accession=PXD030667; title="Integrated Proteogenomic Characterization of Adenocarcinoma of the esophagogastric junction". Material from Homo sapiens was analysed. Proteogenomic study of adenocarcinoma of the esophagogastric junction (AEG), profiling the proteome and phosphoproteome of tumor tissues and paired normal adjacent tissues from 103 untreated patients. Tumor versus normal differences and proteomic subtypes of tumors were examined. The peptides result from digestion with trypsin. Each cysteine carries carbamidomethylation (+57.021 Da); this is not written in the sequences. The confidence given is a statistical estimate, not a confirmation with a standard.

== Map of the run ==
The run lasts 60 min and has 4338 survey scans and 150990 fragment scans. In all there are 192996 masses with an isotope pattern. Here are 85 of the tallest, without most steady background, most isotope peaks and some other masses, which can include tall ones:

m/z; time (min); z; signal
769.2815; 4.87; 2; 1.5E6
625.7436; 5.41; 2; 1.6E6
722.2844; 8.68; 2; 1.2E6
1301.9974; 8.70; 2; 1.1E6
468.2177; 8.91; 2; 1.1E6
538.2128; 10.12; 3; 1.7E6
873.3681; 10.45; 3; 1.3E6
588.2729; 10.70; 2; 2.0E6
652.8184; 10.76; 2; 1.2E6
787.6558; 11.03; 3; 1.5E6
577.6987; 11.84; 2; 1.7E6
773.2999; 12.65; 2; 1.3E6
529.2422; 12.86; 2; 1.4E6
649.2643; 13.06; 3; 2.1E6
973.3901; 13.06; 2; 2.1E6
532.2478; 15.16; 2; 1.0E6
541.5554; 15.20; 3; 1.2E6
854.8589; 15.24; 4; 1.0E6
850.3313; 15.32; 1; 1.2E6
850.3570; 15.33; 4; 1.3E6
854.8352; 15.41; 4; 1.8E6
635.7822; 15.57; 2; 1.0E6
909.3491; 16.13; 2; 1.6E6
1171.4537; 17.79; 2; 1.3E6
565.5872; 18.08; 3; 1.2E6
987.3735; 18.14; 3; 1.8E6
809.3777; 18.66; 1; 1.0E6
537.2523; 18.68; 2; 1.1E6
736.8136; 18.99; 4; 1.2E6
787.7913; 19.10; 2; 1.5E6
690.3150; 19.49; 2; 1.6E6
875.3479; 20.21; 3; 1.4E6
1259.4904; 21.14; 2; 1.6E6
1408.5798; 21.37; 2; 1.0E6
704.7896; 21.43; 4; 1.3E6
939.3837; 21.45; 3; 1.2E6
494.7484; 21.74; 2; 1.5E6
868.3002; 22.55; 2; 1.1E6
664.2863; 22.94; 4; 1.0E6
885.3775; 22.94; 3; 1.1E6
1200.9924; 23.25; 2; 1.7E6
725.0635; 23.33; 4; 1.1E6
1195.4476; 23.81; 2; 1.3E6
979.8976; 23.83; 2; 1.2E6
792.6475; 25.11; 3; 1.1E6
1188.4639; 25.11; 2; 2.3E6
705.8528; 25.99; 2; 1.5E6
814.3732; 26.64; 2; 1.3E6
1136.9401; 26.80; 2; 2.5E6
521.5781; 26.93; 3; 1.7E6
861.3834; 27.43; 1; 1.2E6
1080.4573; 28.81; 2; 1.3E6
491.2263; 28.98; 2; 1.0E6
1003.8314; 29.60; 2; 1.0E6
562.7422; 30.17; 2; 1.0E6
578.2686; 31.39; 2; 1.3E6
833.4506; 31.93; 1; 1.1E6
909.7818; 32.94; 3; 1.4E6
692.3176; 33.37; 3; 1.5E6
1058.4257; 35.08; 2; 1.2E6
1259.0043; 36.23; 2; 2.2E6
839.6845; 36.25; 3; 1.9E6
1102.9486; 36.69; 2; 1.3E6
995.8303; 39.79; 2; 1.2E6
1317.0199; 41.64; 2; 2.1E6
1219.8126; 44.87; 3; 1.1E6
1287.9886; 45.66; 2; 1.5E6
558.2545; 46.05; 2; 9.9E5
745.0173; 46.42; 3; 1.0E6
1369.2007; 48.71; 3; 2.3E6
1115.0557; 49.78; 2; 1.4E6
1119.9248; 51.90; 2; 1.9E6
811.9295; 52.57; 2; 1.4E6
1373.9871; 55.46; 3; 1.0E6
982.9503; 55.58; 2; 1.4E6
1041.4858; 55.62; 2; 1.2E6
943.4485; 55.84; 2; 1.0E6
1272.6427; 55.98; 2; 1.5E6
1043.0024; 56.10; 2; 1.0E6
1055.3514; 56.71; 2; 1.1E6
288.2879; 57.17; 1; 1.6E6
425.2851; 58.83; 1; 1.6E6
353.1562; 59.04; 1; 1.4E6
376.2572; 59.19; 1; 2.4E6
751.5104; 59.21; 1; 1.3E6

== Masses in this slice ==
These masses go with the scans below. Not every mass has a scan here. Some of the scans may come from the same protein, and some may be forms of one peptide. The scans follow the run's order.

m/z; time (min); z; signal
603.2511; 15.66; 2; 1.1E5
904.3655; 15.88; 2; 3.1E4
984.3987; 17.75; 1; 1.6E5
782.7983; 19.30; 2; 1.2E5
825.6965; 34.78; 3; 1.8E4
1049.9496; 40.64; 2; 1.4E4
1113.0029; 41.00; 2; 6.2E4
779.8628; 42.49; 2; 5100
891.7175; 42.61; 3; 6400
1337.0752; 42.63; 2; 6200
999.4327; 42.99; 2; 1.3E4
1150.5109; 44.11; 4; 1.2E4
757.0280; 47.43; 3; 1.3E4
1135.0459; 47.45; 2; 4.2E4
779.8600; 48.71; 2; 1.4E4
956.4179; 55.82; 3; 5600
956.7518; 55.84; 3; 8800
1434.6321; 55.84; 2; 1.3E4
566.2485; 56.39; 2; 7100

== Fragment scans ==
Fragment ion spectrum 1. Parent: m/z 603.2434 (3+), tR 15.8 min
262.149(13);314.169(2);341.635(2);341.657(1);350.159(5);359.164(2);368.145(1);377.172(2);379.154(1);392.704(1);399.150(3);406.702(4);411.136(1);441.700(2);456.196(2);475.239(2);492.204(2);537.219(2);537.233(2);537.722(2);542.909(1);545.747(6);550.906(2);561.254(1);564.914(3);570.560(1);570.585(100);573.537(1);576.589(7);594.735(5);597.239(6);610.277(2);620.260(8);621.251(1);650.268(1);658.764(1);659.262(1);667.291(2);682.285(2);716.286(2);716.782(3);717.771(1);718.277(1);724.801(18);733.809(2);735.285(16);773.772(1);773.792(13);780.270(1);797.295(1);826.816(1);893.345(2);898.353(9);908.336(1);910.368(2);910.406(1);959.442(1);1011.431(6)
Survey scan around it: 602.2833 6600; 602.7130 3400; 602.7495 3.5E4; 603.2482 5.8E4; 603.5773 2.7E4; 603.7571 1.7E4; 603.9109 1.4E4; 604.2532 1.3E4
Peak identities:
y2 +SR	262.149
y3 +D	377.172
y4 +D	492.204
y5 +Q	620.260
y6 +D	735.285
y6^2+	368.145
y7 +Y	898.353
y8 +L	1011.431
y10^2+ +DD	621.251
b3 +SRS[Phospho]	411.136
b5^2+ +RD	341.635
b6 +D	797.295
b6^2+	399.150
b7 +L	910.368
b8^2+ +Y	537.219
b9^2+ +D	594.735
b10^2+ +Q	658.764
b11^2+ +D	716.286
b12^2+ +D	773.792
y3-H2O	359.164
y6-NH3	718.277
y12-H3PO4^2+	733.809
b6-NH3	780.270
b6-H3PO4^2+	350.159
b7-NH3	893.345
b7-H3PO4^2+	406.702
b9-H3PO4^2+	545.747
b11-H3PO4^2+	667.291
b12-H3PO4^2+	724.801
p-H3PO4^3+	570.585
p-H2O^3+	597.239
b8^2+ isotope	537.722
b10^2+ isotope	659.262
b11^2+ isotope	716.782
Call: SRS[Phospho]RDDLYDQDDSR
ID confidence: very likely, 85%
Close rivals: S[Phospho]RSRDDLYDQDDSR, long shot, 15%
Localization is not certain.
Protein: Lipolysis-stimulated lipoprotein receptor (LSR, Q86X29)

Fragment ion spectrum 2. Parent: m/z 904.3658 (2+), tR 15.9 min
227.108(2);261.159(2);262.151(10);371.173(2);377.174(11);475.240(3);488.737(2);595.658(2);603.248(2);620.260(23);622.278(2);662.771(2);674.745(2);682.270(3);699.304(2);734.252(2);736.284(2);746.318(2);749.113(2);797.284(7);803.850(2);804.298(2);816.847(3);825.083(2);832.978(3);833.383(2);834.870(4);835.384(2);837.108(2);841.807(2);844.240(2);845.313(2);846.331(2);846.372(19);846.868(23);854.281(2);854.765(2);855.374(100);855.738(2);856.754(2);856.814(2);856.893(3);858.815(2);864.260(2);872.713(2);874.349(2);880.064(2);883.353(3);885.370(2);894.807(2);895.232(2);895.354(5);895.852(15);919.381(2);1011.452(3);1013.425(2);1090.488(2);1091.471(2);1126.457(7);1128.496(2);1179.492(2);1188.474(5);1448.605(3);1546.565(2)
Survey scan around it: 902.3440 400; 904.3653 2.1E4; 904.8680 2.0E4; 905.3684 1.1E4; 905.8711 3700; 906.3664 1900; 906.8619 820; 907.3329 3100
The same neutral mass as scan 1, in a different charge state and at about the same time. The peaks in common include that scan's b6, y2, y3, y5 and y8.
Peak identities:
y2 +SR	262.151
y3 +D	377.174
y5 +QD	620.260
y8 +LYD	1011.452
y9 +D	1126.457
y11^2+ +RD	699.304
b5	682.270
b6 +D	797.284
b9 +LYD	1188.474
b12 +QDD	1546.565
y5-NH3	603.248
b9-H3PO4	1090.488
b12-H3PO4	1448.605
p-H3PO4^2+	855.374
p-H2O^2+	895.354
p-NH3^2+	895.852
Call: SRS[Phospho]RDDLYDQDDSR
ID confidence: toss-up, 55%
Close rivals: S[Phospho]RSRDDLYDQDDSR, long shot, 30%
Localization is not certain.
Protein: Lipolysis-stimulated lipoprotein receptor (LSR, Q86X29)

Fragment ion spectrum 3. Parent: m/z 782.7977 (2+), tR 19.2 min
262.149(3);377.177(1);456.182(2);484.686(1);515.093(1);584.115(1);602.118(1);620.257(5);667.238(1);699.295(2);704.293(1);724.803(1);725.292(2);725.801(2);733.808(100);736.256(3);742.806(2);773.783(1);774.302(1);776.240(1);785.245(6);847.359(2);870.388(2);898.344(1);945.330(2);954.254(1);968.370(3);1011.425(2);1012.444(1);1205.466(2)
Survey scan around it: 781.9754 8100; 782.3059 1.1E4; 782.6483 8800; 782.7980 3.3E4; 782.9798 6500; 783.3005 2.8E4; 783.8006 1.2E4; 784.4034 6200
Compared with scan 1, this peptide measures about 243.13 Da lighter. Shared peaks include that scan's y2, y3, y5, y7 and y8. Moved by the same mass: scan 1's b7 to 667.238 (b5 here).
Peak identities:
y2 +SR	262.149
y3 +D	377.177
y5 +QD	620.257
y7 +YD	898.344
y8 +L	1011.425
y11^2+ +RDD	699.295
b5	667.238
b7 +YD	945.330
b4-H3PO4	456.182
b7-H3PO4	847.359
b10-H3PO4	1205.466
p-H3PO4^2+	733.808
p-H2O^2+	773.783
Call: S[Phospho]RDDLYDQDDSR
ID confidence: near certain, 99%
Protein: Lipolysis-stimulated lipoprotein receptor (LSR, Q86X29)

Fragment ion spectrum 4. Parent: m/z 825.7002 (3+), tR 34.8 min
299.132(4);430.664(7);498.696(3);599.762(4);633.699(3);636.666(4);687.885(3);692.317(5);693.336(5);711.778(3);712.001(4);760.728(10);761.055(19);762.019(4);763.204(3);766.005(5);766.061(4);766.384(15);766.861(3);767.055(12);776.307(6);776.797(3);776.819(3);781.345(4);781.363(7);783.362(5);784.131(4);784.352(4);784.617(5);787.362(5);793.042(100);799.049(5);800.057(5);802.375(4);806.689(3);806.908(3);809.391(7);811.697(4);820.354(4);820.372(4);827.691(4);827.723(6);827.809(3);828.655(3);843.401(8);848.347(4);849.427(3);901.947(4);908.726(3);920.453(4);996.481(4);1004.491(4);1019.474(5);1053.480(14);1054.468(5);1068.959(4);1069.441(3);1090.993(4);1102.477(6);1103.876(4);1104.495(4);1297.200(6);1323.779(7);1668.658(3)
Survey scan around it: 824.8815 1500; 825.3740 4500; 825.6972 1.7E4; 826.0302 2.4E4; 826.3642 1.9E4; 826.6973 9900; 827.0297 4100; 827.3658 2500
Peak identities:
y5	692.317
y7^2+ +HS[Phospho]	498.696
y17^2+	1068.959
b19^2+	1102.477
y10-H3PO4^2+	599.762
b16-H3PO4^2+	843.401
b19-H3PO4^2+	1053.480
p-H3PO4^3+	793.042
Call: GPALTPIRDEEWGGHS[Phospho]PRS[Phospho]PR
ID confidence: likely, 80%
Close rivals: GPALT[Phospho]PIRDEEWGGHSPRS[Phospho]PR, long shot, 10%
Localization is not certain.
Protein: Lipolysis-stimulated lipoprotein receptor (LSR, Q86X29)

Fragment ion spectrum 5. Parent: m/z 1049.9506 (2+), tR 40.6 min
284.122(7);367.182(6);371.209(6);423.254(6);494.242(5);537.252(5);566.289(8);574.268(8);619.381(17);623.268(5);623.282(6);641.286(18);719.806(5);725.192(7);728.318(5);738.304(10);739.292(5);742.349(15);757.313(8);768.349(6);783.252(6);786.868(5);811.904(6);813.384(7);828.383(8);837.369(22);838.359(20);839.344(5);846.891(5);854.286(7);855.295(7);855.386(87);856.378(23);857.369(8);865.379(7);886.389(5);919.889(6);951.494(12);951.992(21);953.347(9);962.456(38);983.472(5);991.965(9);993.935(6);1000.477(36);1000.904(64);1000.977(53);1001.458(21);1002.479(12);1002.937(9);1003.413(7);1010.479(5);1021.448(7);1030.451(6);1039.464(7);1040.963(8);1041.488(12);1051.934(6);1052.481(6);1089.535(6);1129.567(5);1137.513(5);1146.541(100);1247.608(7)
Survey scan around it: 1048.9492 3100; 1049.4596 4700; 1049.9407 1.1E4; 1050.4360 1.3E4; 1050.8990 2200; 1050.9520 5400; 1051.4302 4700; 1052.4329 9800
Peak identities: nothing assigned
Call: unknown

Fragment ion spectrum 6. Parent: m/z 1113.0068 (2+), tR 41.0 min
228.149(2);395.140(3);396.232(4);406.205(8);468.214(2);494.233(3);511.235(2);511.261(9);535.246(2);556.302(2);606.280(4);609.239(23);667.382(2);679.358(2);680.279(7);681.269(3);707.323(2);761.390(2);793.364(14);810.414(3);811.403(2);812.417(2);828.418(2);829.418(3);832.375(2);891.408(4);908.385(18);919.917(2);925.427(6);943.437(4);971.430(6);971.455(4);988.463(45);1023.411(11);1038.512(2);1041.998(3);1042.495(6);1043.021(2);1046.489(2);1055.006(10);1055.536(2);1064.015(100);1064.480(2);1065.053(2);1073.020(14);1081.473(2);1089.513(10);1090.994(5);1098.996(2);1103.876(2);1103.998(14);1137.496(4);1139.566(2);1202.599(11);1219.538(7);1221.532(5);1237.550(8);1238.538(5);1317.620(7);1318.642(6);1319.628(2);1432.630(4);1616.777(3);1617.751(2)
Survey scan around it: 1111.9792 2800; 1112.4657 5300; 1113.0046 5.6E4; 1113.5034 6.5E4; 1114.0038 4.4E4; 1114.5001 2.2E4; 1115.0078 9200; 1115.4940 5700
Peak identities:
y4	406.205
y5 +E	535.246
y6 +A	606.280
y7 +T	707.323
y9 +PS	891.408
y10 +P	988.463
y11 +T	1089.513
y12 +L	1202.599
y13 +D	1317.620
y14 +D	1432.630
y16 +AL	1616.777
b2 +AR	228.149
b3 +S[Phospho]	395.140
b5 +VD	609.239
b6 +A	680.279
b7 +L	793.364
b8 +D	908.385
b9 +D	1023.411
b11 +LT	1237.550
y10-NH3	971.455
b4-H3PO4	396.232
b5-H3PO4	511.261
b8-H3PO4	810.414
b9-H3PO4	925.427
b10-H3PO4	1038.512
b11-H3PO4	1139.566
b11-H2O	1219.538
b15-H3PO4^2+	761.390
p-H3PO4^2+	1064.015
p-H2O^2+	1103.998
Call: ARS[Phospho]VDALDDLTPPSTAESGSR
ID confidence: near certain, 99%
Protein: Lipolysis-stimulated lipoprotein receptor (LSR, Q86X29)

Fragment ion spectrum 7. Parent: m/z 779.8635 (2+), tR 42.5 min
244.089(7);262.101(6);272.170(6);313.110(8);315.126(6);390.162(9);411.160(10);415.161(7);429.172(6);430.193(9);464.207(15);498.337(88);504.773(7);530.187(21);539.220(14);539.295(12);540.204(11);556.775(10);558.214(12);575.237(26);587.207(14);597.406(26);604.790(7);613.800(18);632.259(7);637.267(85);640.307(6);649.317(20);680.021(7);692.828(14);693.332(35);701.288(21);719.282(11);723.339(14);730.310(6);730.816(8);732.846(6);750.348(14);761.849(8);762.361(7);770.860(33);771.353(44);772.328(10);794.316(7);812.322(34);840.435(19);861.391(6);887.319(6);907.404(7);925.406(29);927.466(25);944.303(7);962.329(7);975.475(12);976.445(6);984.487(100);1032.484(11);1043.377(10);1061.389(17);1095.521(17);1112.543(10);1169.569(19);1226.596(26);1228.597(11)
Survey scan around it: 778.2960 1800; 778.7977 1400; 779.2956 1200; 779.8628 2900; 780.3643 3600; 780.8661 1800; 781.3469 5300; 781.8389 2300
Peak identities:
y4	498.337
y5 +V	597.406
y6 +Y[Phospho]	840.435
y7 +S	927.466
y8 +G	984.487
y9 +Q	1112.543
y9^2+	556.775
y10 +G	1169.569
y11 +G	1226.596
y11^2+	613.800
y12^2+ +A	649.317
y13^2+ +S	692.828
b3 +SSS	262.101
b5 +AG	390.162
b7 +GQ	575.237
b8 +G	632.259
b9 +S	719.282
b10 +Y[Phospho]	962.329
b11 +V	1061.389
y9-NH3	1095.521
y11-H2O^2+	604.790
y12-H2O^2+	640.307
b3-H2O	244.089
b4-H2O	315.126
b6-H2O	429.172
b7-NH3	558.214
b9-H2O	701.288
b10-H2O	944.303
b11-H2O	1043.377
p-H2O^2+	770.860
p-NH3^2+	771.353
Call: SSSAGGQGSY[Phospho]VPLLR
ID confidence: near certain, 99%
Protein: Lipolysis-stimulated lipoprotein receptor (LSR, Q86X29)

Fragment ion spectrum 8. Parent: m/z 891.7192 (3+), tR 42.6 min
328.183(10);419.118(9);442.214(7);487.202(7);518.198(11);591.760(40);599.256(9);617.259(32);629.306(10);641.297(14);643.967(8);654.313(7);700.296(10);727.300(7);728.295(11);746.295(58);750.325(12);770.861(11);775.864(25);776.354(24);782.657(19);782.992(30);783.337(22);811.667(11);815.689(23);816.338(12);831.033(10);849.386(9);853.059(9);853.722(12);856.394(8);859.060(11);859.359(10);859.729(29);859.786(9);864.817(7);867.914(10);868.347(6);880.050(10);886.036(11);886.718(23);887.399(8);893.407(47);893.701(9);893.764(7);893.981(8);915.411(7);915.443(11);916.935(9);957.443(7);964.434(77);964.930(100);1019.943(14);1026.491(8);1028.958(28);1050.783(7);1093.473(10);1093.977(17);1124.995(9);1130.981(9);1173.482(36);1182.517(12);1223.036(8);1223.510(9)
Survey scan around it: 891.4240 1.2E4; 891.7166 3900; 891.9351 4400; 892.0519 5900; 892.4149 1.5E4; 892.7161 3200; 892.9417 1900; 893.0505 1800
Peak identities:
y11	1182.517
y11^2+	591.760
y12^2+ +V	641.297
y15^2+ +PAT	775.864
y16^2+ +S[Phospho]	859.359
y18^2+ +PL	964.434
y19^2+ +E	1028.958
y20^2+ +E	1093.473
y21^2+ +C	1173.482
y21^3+	782.657
y22^2+ +V	1223.036
y22^3+	815.689
b3 +EVV	328.183
b5 +CE	617.259
b6 +E	746.295
y18-H3PO4^2+	915.443
y19-H2O^2+	1019.943
b5-H2O	599.256
b6-H2O	728.295
p-H3PO4^3+	859.060
p-NH3^3+	886.036
int CEE	419.118
y21^3+ isotope	782.992
y18^2+ isotope	964.930
y20^2+ isotope	1093.977
Call: EVVCEEPLS[Phospho]PATVPGMHTEDNPGK
ID confidence: very likely, 90%
Protein: Interferon gamma receptor 1 (IFNGR1, P15260)

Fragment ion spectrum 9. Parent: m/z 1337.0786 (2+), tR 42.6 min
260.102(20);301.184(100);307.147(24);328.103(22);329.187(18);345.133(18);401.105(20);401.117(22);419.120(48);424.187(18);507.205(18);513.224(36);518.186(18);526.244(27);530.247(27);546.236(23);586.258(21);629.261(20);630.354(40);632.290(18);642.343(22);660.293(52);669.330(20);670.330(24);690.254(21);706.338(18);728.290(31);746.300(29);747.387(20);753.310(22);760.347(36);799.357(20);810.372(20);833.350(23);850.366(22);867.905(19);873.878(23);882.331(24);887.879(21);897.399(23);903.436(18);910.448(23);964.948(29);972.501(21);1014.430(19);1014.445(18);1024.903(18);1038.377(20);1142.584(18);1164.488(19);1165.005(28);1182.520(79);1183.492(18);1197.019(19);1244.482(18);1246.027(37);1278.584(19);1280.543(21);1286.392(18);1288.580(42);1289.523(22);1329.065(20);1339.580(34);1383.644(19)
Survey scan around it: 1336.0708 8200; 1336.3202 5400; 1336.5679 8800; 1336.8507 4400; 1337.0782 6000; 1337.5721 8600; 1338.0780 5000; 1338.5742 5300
Peak identities:
y3 +PGK	301.184
y5 +DN	530.247
y7 +TE	760.347
y8 +H	897.399
y11 +PGM	1182.520
b6	746.300
y5-NH3	513.224
y11-H2O	1164.488
y12-H2O^2+	632.290
y16-H3PO4^2+	810.372
y16-H2O^2+	850.366
b6-H2O	728.290
int CEE	419.120
int VCEE	518.186
Call: EVVCEEPLS[Phospho]PATVPGMHTEDNPGK
ID confidence: toss-up, 55%
Close rivals: EVVCEEPLSPAT[Phospho]VPGMHTEDNPGK, long shot, 30%
Localization is not certain.
Protein: Interferon gamma receptor 1 (IFNGR1, P15260)

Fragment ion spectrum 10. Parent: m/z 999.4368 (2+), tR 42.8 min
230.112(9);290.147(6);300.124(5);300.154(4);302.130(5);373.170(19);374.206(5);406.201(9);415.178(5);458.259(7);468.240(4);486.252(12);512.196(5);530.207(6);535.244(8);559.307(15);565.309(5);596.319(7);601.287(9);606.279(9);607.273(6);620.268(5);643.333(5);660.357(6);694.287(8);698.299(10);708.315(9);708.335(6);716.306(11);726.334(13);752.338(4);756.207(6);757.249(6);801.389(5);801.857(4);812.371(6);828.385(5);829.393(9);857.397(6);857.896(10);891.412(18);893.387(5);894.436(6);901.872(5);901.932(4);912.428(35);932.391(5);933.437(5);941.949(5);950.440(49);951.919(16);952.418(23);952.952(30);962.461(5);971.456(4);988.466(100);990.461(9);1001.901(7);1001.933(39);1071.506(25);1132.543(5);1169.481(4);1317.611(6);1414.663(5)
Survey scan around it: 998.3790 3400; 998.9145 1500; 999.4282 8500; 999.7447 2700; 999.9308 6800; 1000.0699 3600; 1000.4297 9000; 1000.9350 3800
Against scan 6, the neutral mass is about 227.14 Da lighter. Recurring here: that scan's y4, y5, y6, y9 and y10.
Peak identities:
y4	406.201
y5 +E	535.244
y6 +A	606.279
y9 +PST	891.412
y10 +P	988.466
y11 +T[Phospho]	1169.481
b3 +SVD	302.130
b4 +A	373.170
b5 +L	486.252
b6 +D	601.287
b7 +D	716.306
b8 +L	829.393
y10-NH3	971.456
y11-H3PO4	1071.506
y17-H3PO4^2+	857.397
b5-H2O	468.240
b7-H2O	698.299
b9-H3PO4	912.428
a5	458.259
a8	801.389
p-H3PO4^2+	950.440
int DAL	300.154
int DALD	415.178
y17-H3PO4^2+ isotope	857.896
Call: SVDALDDLT[Phospho]PPSTAESGSR
ID confidence: near certain, 99%
Protein: Lipolysis-stimulated lipoprotein receptor (LSR, Q86X29)

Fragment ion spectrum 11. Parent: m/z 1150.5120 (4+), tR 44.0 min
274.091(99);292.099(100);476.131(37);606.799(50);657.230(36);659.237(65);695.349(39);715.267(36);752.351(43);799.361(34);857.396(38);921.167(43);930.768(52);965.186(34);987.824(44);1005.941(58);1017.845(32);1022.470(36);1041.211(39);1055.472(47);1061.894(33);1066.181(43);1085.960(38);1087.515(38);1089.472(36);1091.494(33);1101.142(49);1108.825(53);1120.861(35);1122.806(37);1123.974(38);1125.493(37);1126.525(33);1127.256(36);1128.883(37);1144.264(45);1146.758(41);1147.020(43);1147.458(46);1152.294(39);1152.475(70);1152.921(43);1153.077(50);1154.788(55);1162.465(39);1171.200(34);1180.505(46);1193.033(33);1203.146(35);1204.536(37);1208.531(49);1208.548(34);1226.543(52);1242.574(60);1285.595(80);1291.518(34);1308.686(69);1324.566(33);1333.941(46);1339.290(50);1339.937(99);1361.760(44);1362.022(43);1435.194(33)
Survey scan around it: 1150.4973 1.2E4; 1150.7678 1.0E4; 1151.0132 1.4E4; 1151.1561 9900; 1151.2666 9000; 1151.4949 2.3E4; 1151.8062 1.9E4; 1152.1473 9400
Peak identities: nothing assigned
Call: no reliable match

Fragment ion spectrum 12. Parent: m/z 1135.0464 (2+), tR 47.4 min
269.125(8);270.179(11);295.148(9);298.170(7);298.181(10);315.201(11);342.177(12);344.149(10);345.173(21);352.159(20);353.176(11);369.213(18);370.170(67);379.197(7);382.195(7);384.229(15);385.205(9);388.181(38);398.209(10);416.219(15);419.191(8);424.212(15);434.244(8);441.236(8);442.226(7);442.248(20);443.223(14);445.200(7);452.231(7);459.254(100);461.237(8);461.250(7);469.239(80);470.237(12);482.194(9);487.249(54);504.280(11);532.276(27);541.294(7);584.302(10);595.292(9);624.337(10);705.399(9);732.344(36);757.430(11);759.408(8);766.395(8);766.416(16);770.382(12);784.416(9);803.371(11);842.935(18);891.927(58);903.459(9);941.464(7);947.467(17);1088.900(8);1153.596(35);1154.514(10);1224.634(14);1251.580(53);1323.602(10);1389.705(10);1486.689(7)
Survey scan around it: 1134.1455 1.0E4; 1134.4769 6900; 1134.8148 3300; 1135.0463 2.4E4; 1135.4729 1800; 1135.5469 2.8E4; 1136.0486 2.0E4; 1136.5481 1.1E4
Peak identities:
y3 +PAK	315.201
y4 +S[Phospho]	482.194
y5 +L	595.292
y6 +H	732.344
y7 +A	803.371
y10 +STY	1154.514
y11 +P	1251.580
y16^2+	891.927
y17^2+ +V	941.464
b5	388.181
b6 +V	487.249
b7 +P	584.302
b9 +SI	784.416
b10 +Y	947.467
y3-NH3	298.181
y4-H3PO4	384.229
y7-H3PO4	705.399
y11-H3PO4	1153.596
y12-H3PO4	1224.634
y16-H3PO4^2+	842.935
b5-H2O	370.170
b6-H2O	469.239
b9-H2O	766.416
a6	459.254
int TSGV	345.173
int YAPS	419.191
int PSIY	461.237
int PSIYA	532.276
Call: AATSGVPSIYAPSTYAHLS[Phospho]PAK
ID confidence: near certain, 99%
Protein: Lipolysis-stimulated lipoprotein receptor (LSR, Q86X29)

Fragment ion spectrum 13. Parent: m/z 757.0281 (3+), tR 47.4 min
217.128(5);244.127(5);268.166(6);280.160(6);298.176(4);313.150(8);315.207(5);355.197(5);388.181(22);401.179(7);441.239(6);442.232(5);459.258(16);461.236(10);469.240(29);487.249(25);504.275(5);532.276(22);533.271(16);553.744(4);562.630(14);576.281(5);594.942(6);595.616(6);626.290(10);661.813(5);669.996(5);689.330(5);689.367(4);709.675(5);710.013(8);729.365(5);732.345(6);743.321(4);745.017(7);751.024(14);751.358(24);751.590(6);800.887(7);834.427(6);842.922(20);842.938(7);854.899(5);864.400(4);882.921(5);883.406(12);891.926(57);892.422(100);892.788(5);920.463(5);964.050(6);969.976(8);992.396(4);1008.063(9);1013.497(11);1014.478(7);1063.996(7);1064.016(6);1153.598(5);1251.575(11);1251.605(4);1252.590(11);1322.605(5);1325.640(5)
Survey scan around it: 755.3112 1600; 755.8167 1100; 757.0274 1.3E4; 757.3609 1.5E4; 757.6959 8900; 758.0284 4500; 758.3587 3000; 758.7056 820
Same neutral mass as scan 12, in a different charge state and at about the same time. The peaks in common include that scan's b5, b6, y3, y6, y11 and y16^2+.
Peak identities:
y3 +PAK	315.207
y6 +HLS[Phospho]	732.345
y11	1251.575
y11^2+	626.290
y12 +A	1322.605
y12^2+	661.813
y16^2+	891.926
y18^2+ +GV	969.976
y19^2+ +S	1013.497
y20^2+ +T	1064.016
y20^3+	709.675
b3 +AAT	244.127
b5 +SG	388.181
b6 +V	487.249
y3-NH3	298.176
y11-H3PO4	1153.598
y16-H3PO4^2+	842.938
y16-H2O^2+	882.921
y16-NH3^2+	883.406
b4-H2O	313.150
b6-H2O	469.240
a6	459.258
p-H2O^3+	751.024
p-NH3^3+	751.358
int PSIY	461.236
int PSIYA	532.276
y20^3+ isotope	710.013
y16^2+ isotope	892.422
y11 isotope	1252.590
Call: AATSGVPSIYAPSTYAHLS[Phospho]PAK
ID confidence: very likely, 85%
Close rivals: something unlisted, long shot, 15%
Protein: Lipolysis-stimulated lipoprotein receptor (LSR, Q86X29)

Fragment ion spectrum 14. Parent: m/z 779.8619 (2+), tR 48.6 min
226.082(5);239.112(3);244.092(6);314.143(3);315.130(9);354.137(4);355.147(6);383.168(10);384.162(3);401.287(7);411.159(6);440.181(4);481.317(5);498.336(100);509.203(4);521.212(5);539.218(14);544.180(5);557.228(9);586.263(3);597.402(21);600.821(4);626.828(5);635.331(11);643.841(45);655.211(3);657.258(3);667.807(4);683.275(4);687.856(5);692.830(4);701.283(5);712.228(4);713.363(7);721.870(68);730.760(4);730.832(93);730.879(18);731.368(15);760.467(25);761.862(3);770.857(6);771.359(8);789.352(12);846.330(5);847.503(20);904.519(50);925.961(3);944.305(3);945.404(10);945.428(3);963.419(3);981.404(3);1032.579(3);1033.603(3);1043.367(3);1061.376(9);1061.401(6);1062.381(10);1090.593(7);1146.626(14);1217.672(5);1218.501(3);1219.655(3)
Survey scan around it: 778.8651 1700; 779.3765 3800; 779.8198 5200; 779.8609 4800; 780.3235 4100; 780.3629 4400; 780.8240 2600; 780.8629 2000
The same precursor as scan 7, but 6 min later. A modification may sit on another residue here, which would move the fragments between the two sites. The peaks in common include that scan's b11, y4, y5 and y13^2+.
Peak identities:
y3 +LLR	401.287
y4 +P	498.336
y5 +V	597.402
y6 +Y	760.467
y7 +S	847.503
y8 +G	904.519
y9 +Q	1032.579
y11 +GG	1146.626
y12 +A	1217.672
y13^2+ +S[Phospho]	692.830
b7	655.211
b8 +G	712.228
b11 +SYV	1061.401
y4-NH3	481.317
y12-NH3^2+	600.821
y13-H3PO4^2+	643.841
b3-H3PO4	244.092
b4-H3PO4	315.130
b7-H3PO4	557.228
b9-H3PO4	701.283
b10-H2O	944.305
b11-H3PO4	963.419
b11-H2O	1043.367
p-H3PO4^2+	730.879
p-H2O^2+	770.857
p-NH3^2+	771.359
int AGGQ	314.143
Call: SSS[Phospho]AGGQGSYVPLLR
ID confidence: likely, 80%
Close rivals: S[Phospho]SSAGGQGSYVPLLR, long shot, 10%; SS[Phospho]SAGGQGSYVPLLR, long shot, 5%
Localization is not certain.
Protein: Lipolysis-stimulated lipoprotein receptor (LSR, Q86X29)

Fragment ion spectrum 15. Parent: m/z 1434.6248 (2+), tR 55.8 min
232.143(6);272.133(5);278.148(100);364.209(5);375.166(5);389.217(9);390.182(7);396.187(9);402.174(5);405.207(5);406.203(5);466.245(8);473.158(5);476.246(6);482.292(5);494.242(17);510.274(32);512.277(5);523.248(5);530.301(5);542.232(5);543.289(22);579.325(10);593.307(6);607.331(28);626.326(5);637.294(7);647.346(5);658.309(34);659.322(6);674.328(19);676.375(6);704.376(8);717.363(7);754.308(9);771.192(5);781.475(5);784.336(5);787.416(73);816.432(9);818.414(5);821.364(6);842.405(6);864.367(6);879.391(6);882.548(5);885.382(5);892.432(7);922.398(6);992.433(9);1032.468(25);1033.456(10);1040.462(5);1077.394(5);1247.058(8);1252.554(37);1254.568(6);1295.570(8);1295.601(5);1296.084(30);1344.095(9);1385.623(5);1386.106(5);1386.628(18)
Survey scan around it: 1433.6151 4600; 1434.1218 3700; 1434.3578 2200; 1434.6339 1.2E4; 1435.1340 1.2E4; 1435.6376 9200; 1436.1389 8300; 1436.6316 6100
Peak identities:
y3 +VDR	389.217
y6 +PGD	658.309
y7 +Y	821.364
y10 +PGG	1032.468
y12 +GY	1252.554
y19^2+	992.433
y24^2+	1247.058
y25^2+ +P	1295.601
y26^2+ +P	1344.095
b8	885.382
y2-H2O	272.133
y20-NH3^2+	1040.462
b3-H3PO4	278.148
b6-H3PO4	543.289
b7-H3PO4	674.328
b7-H2O	754.308
b8-H3PO4	787.416
p-H3PO4^2+	1385.623
int GYPG	375.166
int PPPAM	494.242
int PPAMI	510.274
Call: T[Phospho]PPPPAMIPMGPAYN[Deamidated]GYPGGYPGDVDR
ID confidence: very likely, 90%
Protein: Lipolysis-stimulated lipoprotein receptor (LSR, Q86X29)

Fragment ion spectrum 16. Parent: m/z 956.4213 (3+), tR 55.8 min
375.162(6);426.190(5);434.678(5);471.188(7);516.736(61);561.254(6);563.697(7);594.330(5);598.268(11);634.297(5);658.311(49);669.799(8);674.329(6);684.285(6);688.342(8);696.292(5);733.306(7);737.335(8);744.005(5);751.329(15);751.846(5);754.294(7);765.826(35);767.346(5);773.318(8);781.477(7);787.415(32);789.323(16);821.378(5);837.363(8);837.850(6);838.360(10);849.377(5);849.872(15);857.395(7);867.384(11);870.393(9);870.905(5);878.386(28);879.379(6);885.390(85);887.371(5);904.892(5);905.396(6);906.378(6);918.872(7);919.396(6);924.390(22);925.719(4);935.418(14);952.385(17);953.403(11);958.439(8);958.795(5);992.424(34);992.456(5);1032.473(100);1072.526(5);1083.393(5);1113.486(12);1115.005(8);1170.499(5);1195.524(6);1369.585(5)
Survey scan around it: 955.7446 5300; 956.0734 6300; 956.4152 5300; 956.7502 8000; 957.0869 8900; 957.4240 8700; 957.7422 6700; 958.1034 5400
Against scan 15, the neutral mass is about 0.99 Da lighter. Recurring here: that scan's b8, y6, y7 and y10.
Peak identities:
y5	561.254
y6 +P	658.311
y7 +Y	821.378
y8 +G	878.386
y9 +G	935.418
y10 +P	1032.473
y10^2+	516.736
y11 +Y	1195.524
y11^2+	598.268
y16^2+	849.377
b8	885.390
b10 +PM	1113.486
b11 +G	1170.499
b7-H3PO4	674.329
b7-H2O	754.294
b8-H3PO4	787.415
b8-H2O	867.384
b11-H3PO4	1072.526
a8	857.395
int GYPG	375.162
Call: T[Phospho]PPPPAMIPMGPAYNGYPGGYPGDVDR
ID confidence: very likely, 90%
Protein: Lipolysis-stimulated lipoprotein receptor (LSR, Q86X29)

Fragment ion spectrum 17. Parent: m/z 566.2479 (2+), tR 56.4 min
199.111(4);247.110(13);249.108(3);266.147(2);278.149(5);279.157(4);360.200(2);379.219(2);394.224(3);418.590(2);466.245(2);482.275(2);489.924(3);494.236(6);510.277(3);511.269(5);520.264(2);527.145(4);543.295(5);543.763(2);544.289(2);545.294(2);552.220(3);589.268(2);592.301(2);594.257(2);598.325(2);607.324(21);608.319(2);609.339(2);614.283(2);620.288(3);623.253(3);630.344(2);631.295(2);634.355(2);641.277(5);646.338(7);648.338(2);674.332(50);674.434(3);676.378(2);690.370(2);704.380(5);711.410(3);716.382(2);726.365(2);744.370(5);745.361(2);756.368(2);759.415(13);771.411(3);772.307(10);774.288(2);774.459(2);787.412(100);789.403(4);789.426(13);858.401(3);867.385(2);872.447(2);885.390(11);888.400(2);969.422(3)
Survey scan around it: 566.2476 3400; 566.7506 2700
Peak identities:
y2 +PM	247.110
y3 +I	360.200
y7	756.368
b6	641.277
b7 +M	772.307
b8 +I	885.390
b3-H3PO4	278.149
b5-H2O	552.220
b6-H3PO4	543.295
b6-H2O	623.253
b7-H3PO4	674.332
b8-H3PO4	787.412
b8-H2O	867.385
int PPA	266.147
int PPPAMI	607.324
Call: T[Phospho]PPPPAMIPM
ID confidence: toss-up, 60%
Close rivals: something unlisted, toss-up, 40%
Protein: Lipolysis-stimulated lipoprotein receptor (LSR, Q86X29), if the peptide is right

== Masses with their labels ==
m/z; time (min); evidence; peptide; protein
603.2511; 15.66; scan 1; SRS[Phospho]RDDLYDQDDSR (site uncertain); LSR
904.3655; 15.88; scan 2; SRS[Phospho]RDDLYDQDDSR (site uncertain); LSR
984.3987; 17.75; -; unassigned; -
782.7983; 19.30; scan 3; S[Phospho]RDDLYDQDDSR; LSR
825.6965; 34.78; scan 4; GPALTPIRDEEWGGHS[Phospho]PRS[Phospho]PR (site uncertain); LSR
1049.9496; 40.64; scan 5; unassigned; -
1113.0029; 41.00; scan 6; ARS[Phospho]VDALDDLTPPSTAESGSR; LSR
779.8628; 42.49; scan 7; SSSAGGQGSY[Phospho]VPLLR; LSR
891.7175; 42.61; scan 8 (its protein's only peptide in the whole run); EVVCEEPLS[Phospho]PATVPGMHTEDNPGK; IFNGR1 (rests on one peptide)
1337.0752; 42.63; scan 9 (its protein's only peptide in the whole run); EVVCEEPLS[Phospho]PATVPGMHTEDNPGK (site uncertain); IFNGR1 (rests on one peptide)
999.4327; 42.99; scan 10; SVDALDDLT[Phospho]PPSTAESGSR; LSR
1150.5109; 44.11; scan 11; unassigned; -
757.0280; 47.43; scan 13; AATSGVPSIYAPSTYAHLS[Phospho]PAK; LSR
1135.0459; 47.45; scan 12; AATSGVPSIYAPSTYAHLS[Phospho]PAK; LSR
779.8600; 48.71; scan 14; SSS[Phospho]AGGQGSYVPLLR (site uncertain); LSR
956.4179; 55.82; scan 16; T[Phospho]PPPPAMIPMGPAYNGYPGGYPGDVDR; LSR
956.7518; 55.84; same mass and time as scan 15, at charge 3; T[Phospho]PPPPAMIPMGPAYN[Deamidated]GYPGGYPGDVDR; LSR
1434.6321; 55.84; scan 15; T[Phospho]PPPPAMIPMGPAYN[Deamidated]GYPGGYPGDVDR; LSR
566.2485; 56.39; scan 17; T[Phospho]PPPPAMIPM (uncertain); LSR, if the peptide is right

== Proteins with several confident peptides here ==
- Scans 1, 2, 3, 4, 6, 7, 10, 12, 13, 14, 15 and 16: 8 peptides of Lipolysis-stimulated lipoprotein receptor (LSR, Q86X29). These scans cover residues 314-377, 449-469, 491-511 and 528-541 of its 649 residues. Scan 17 may belong here too.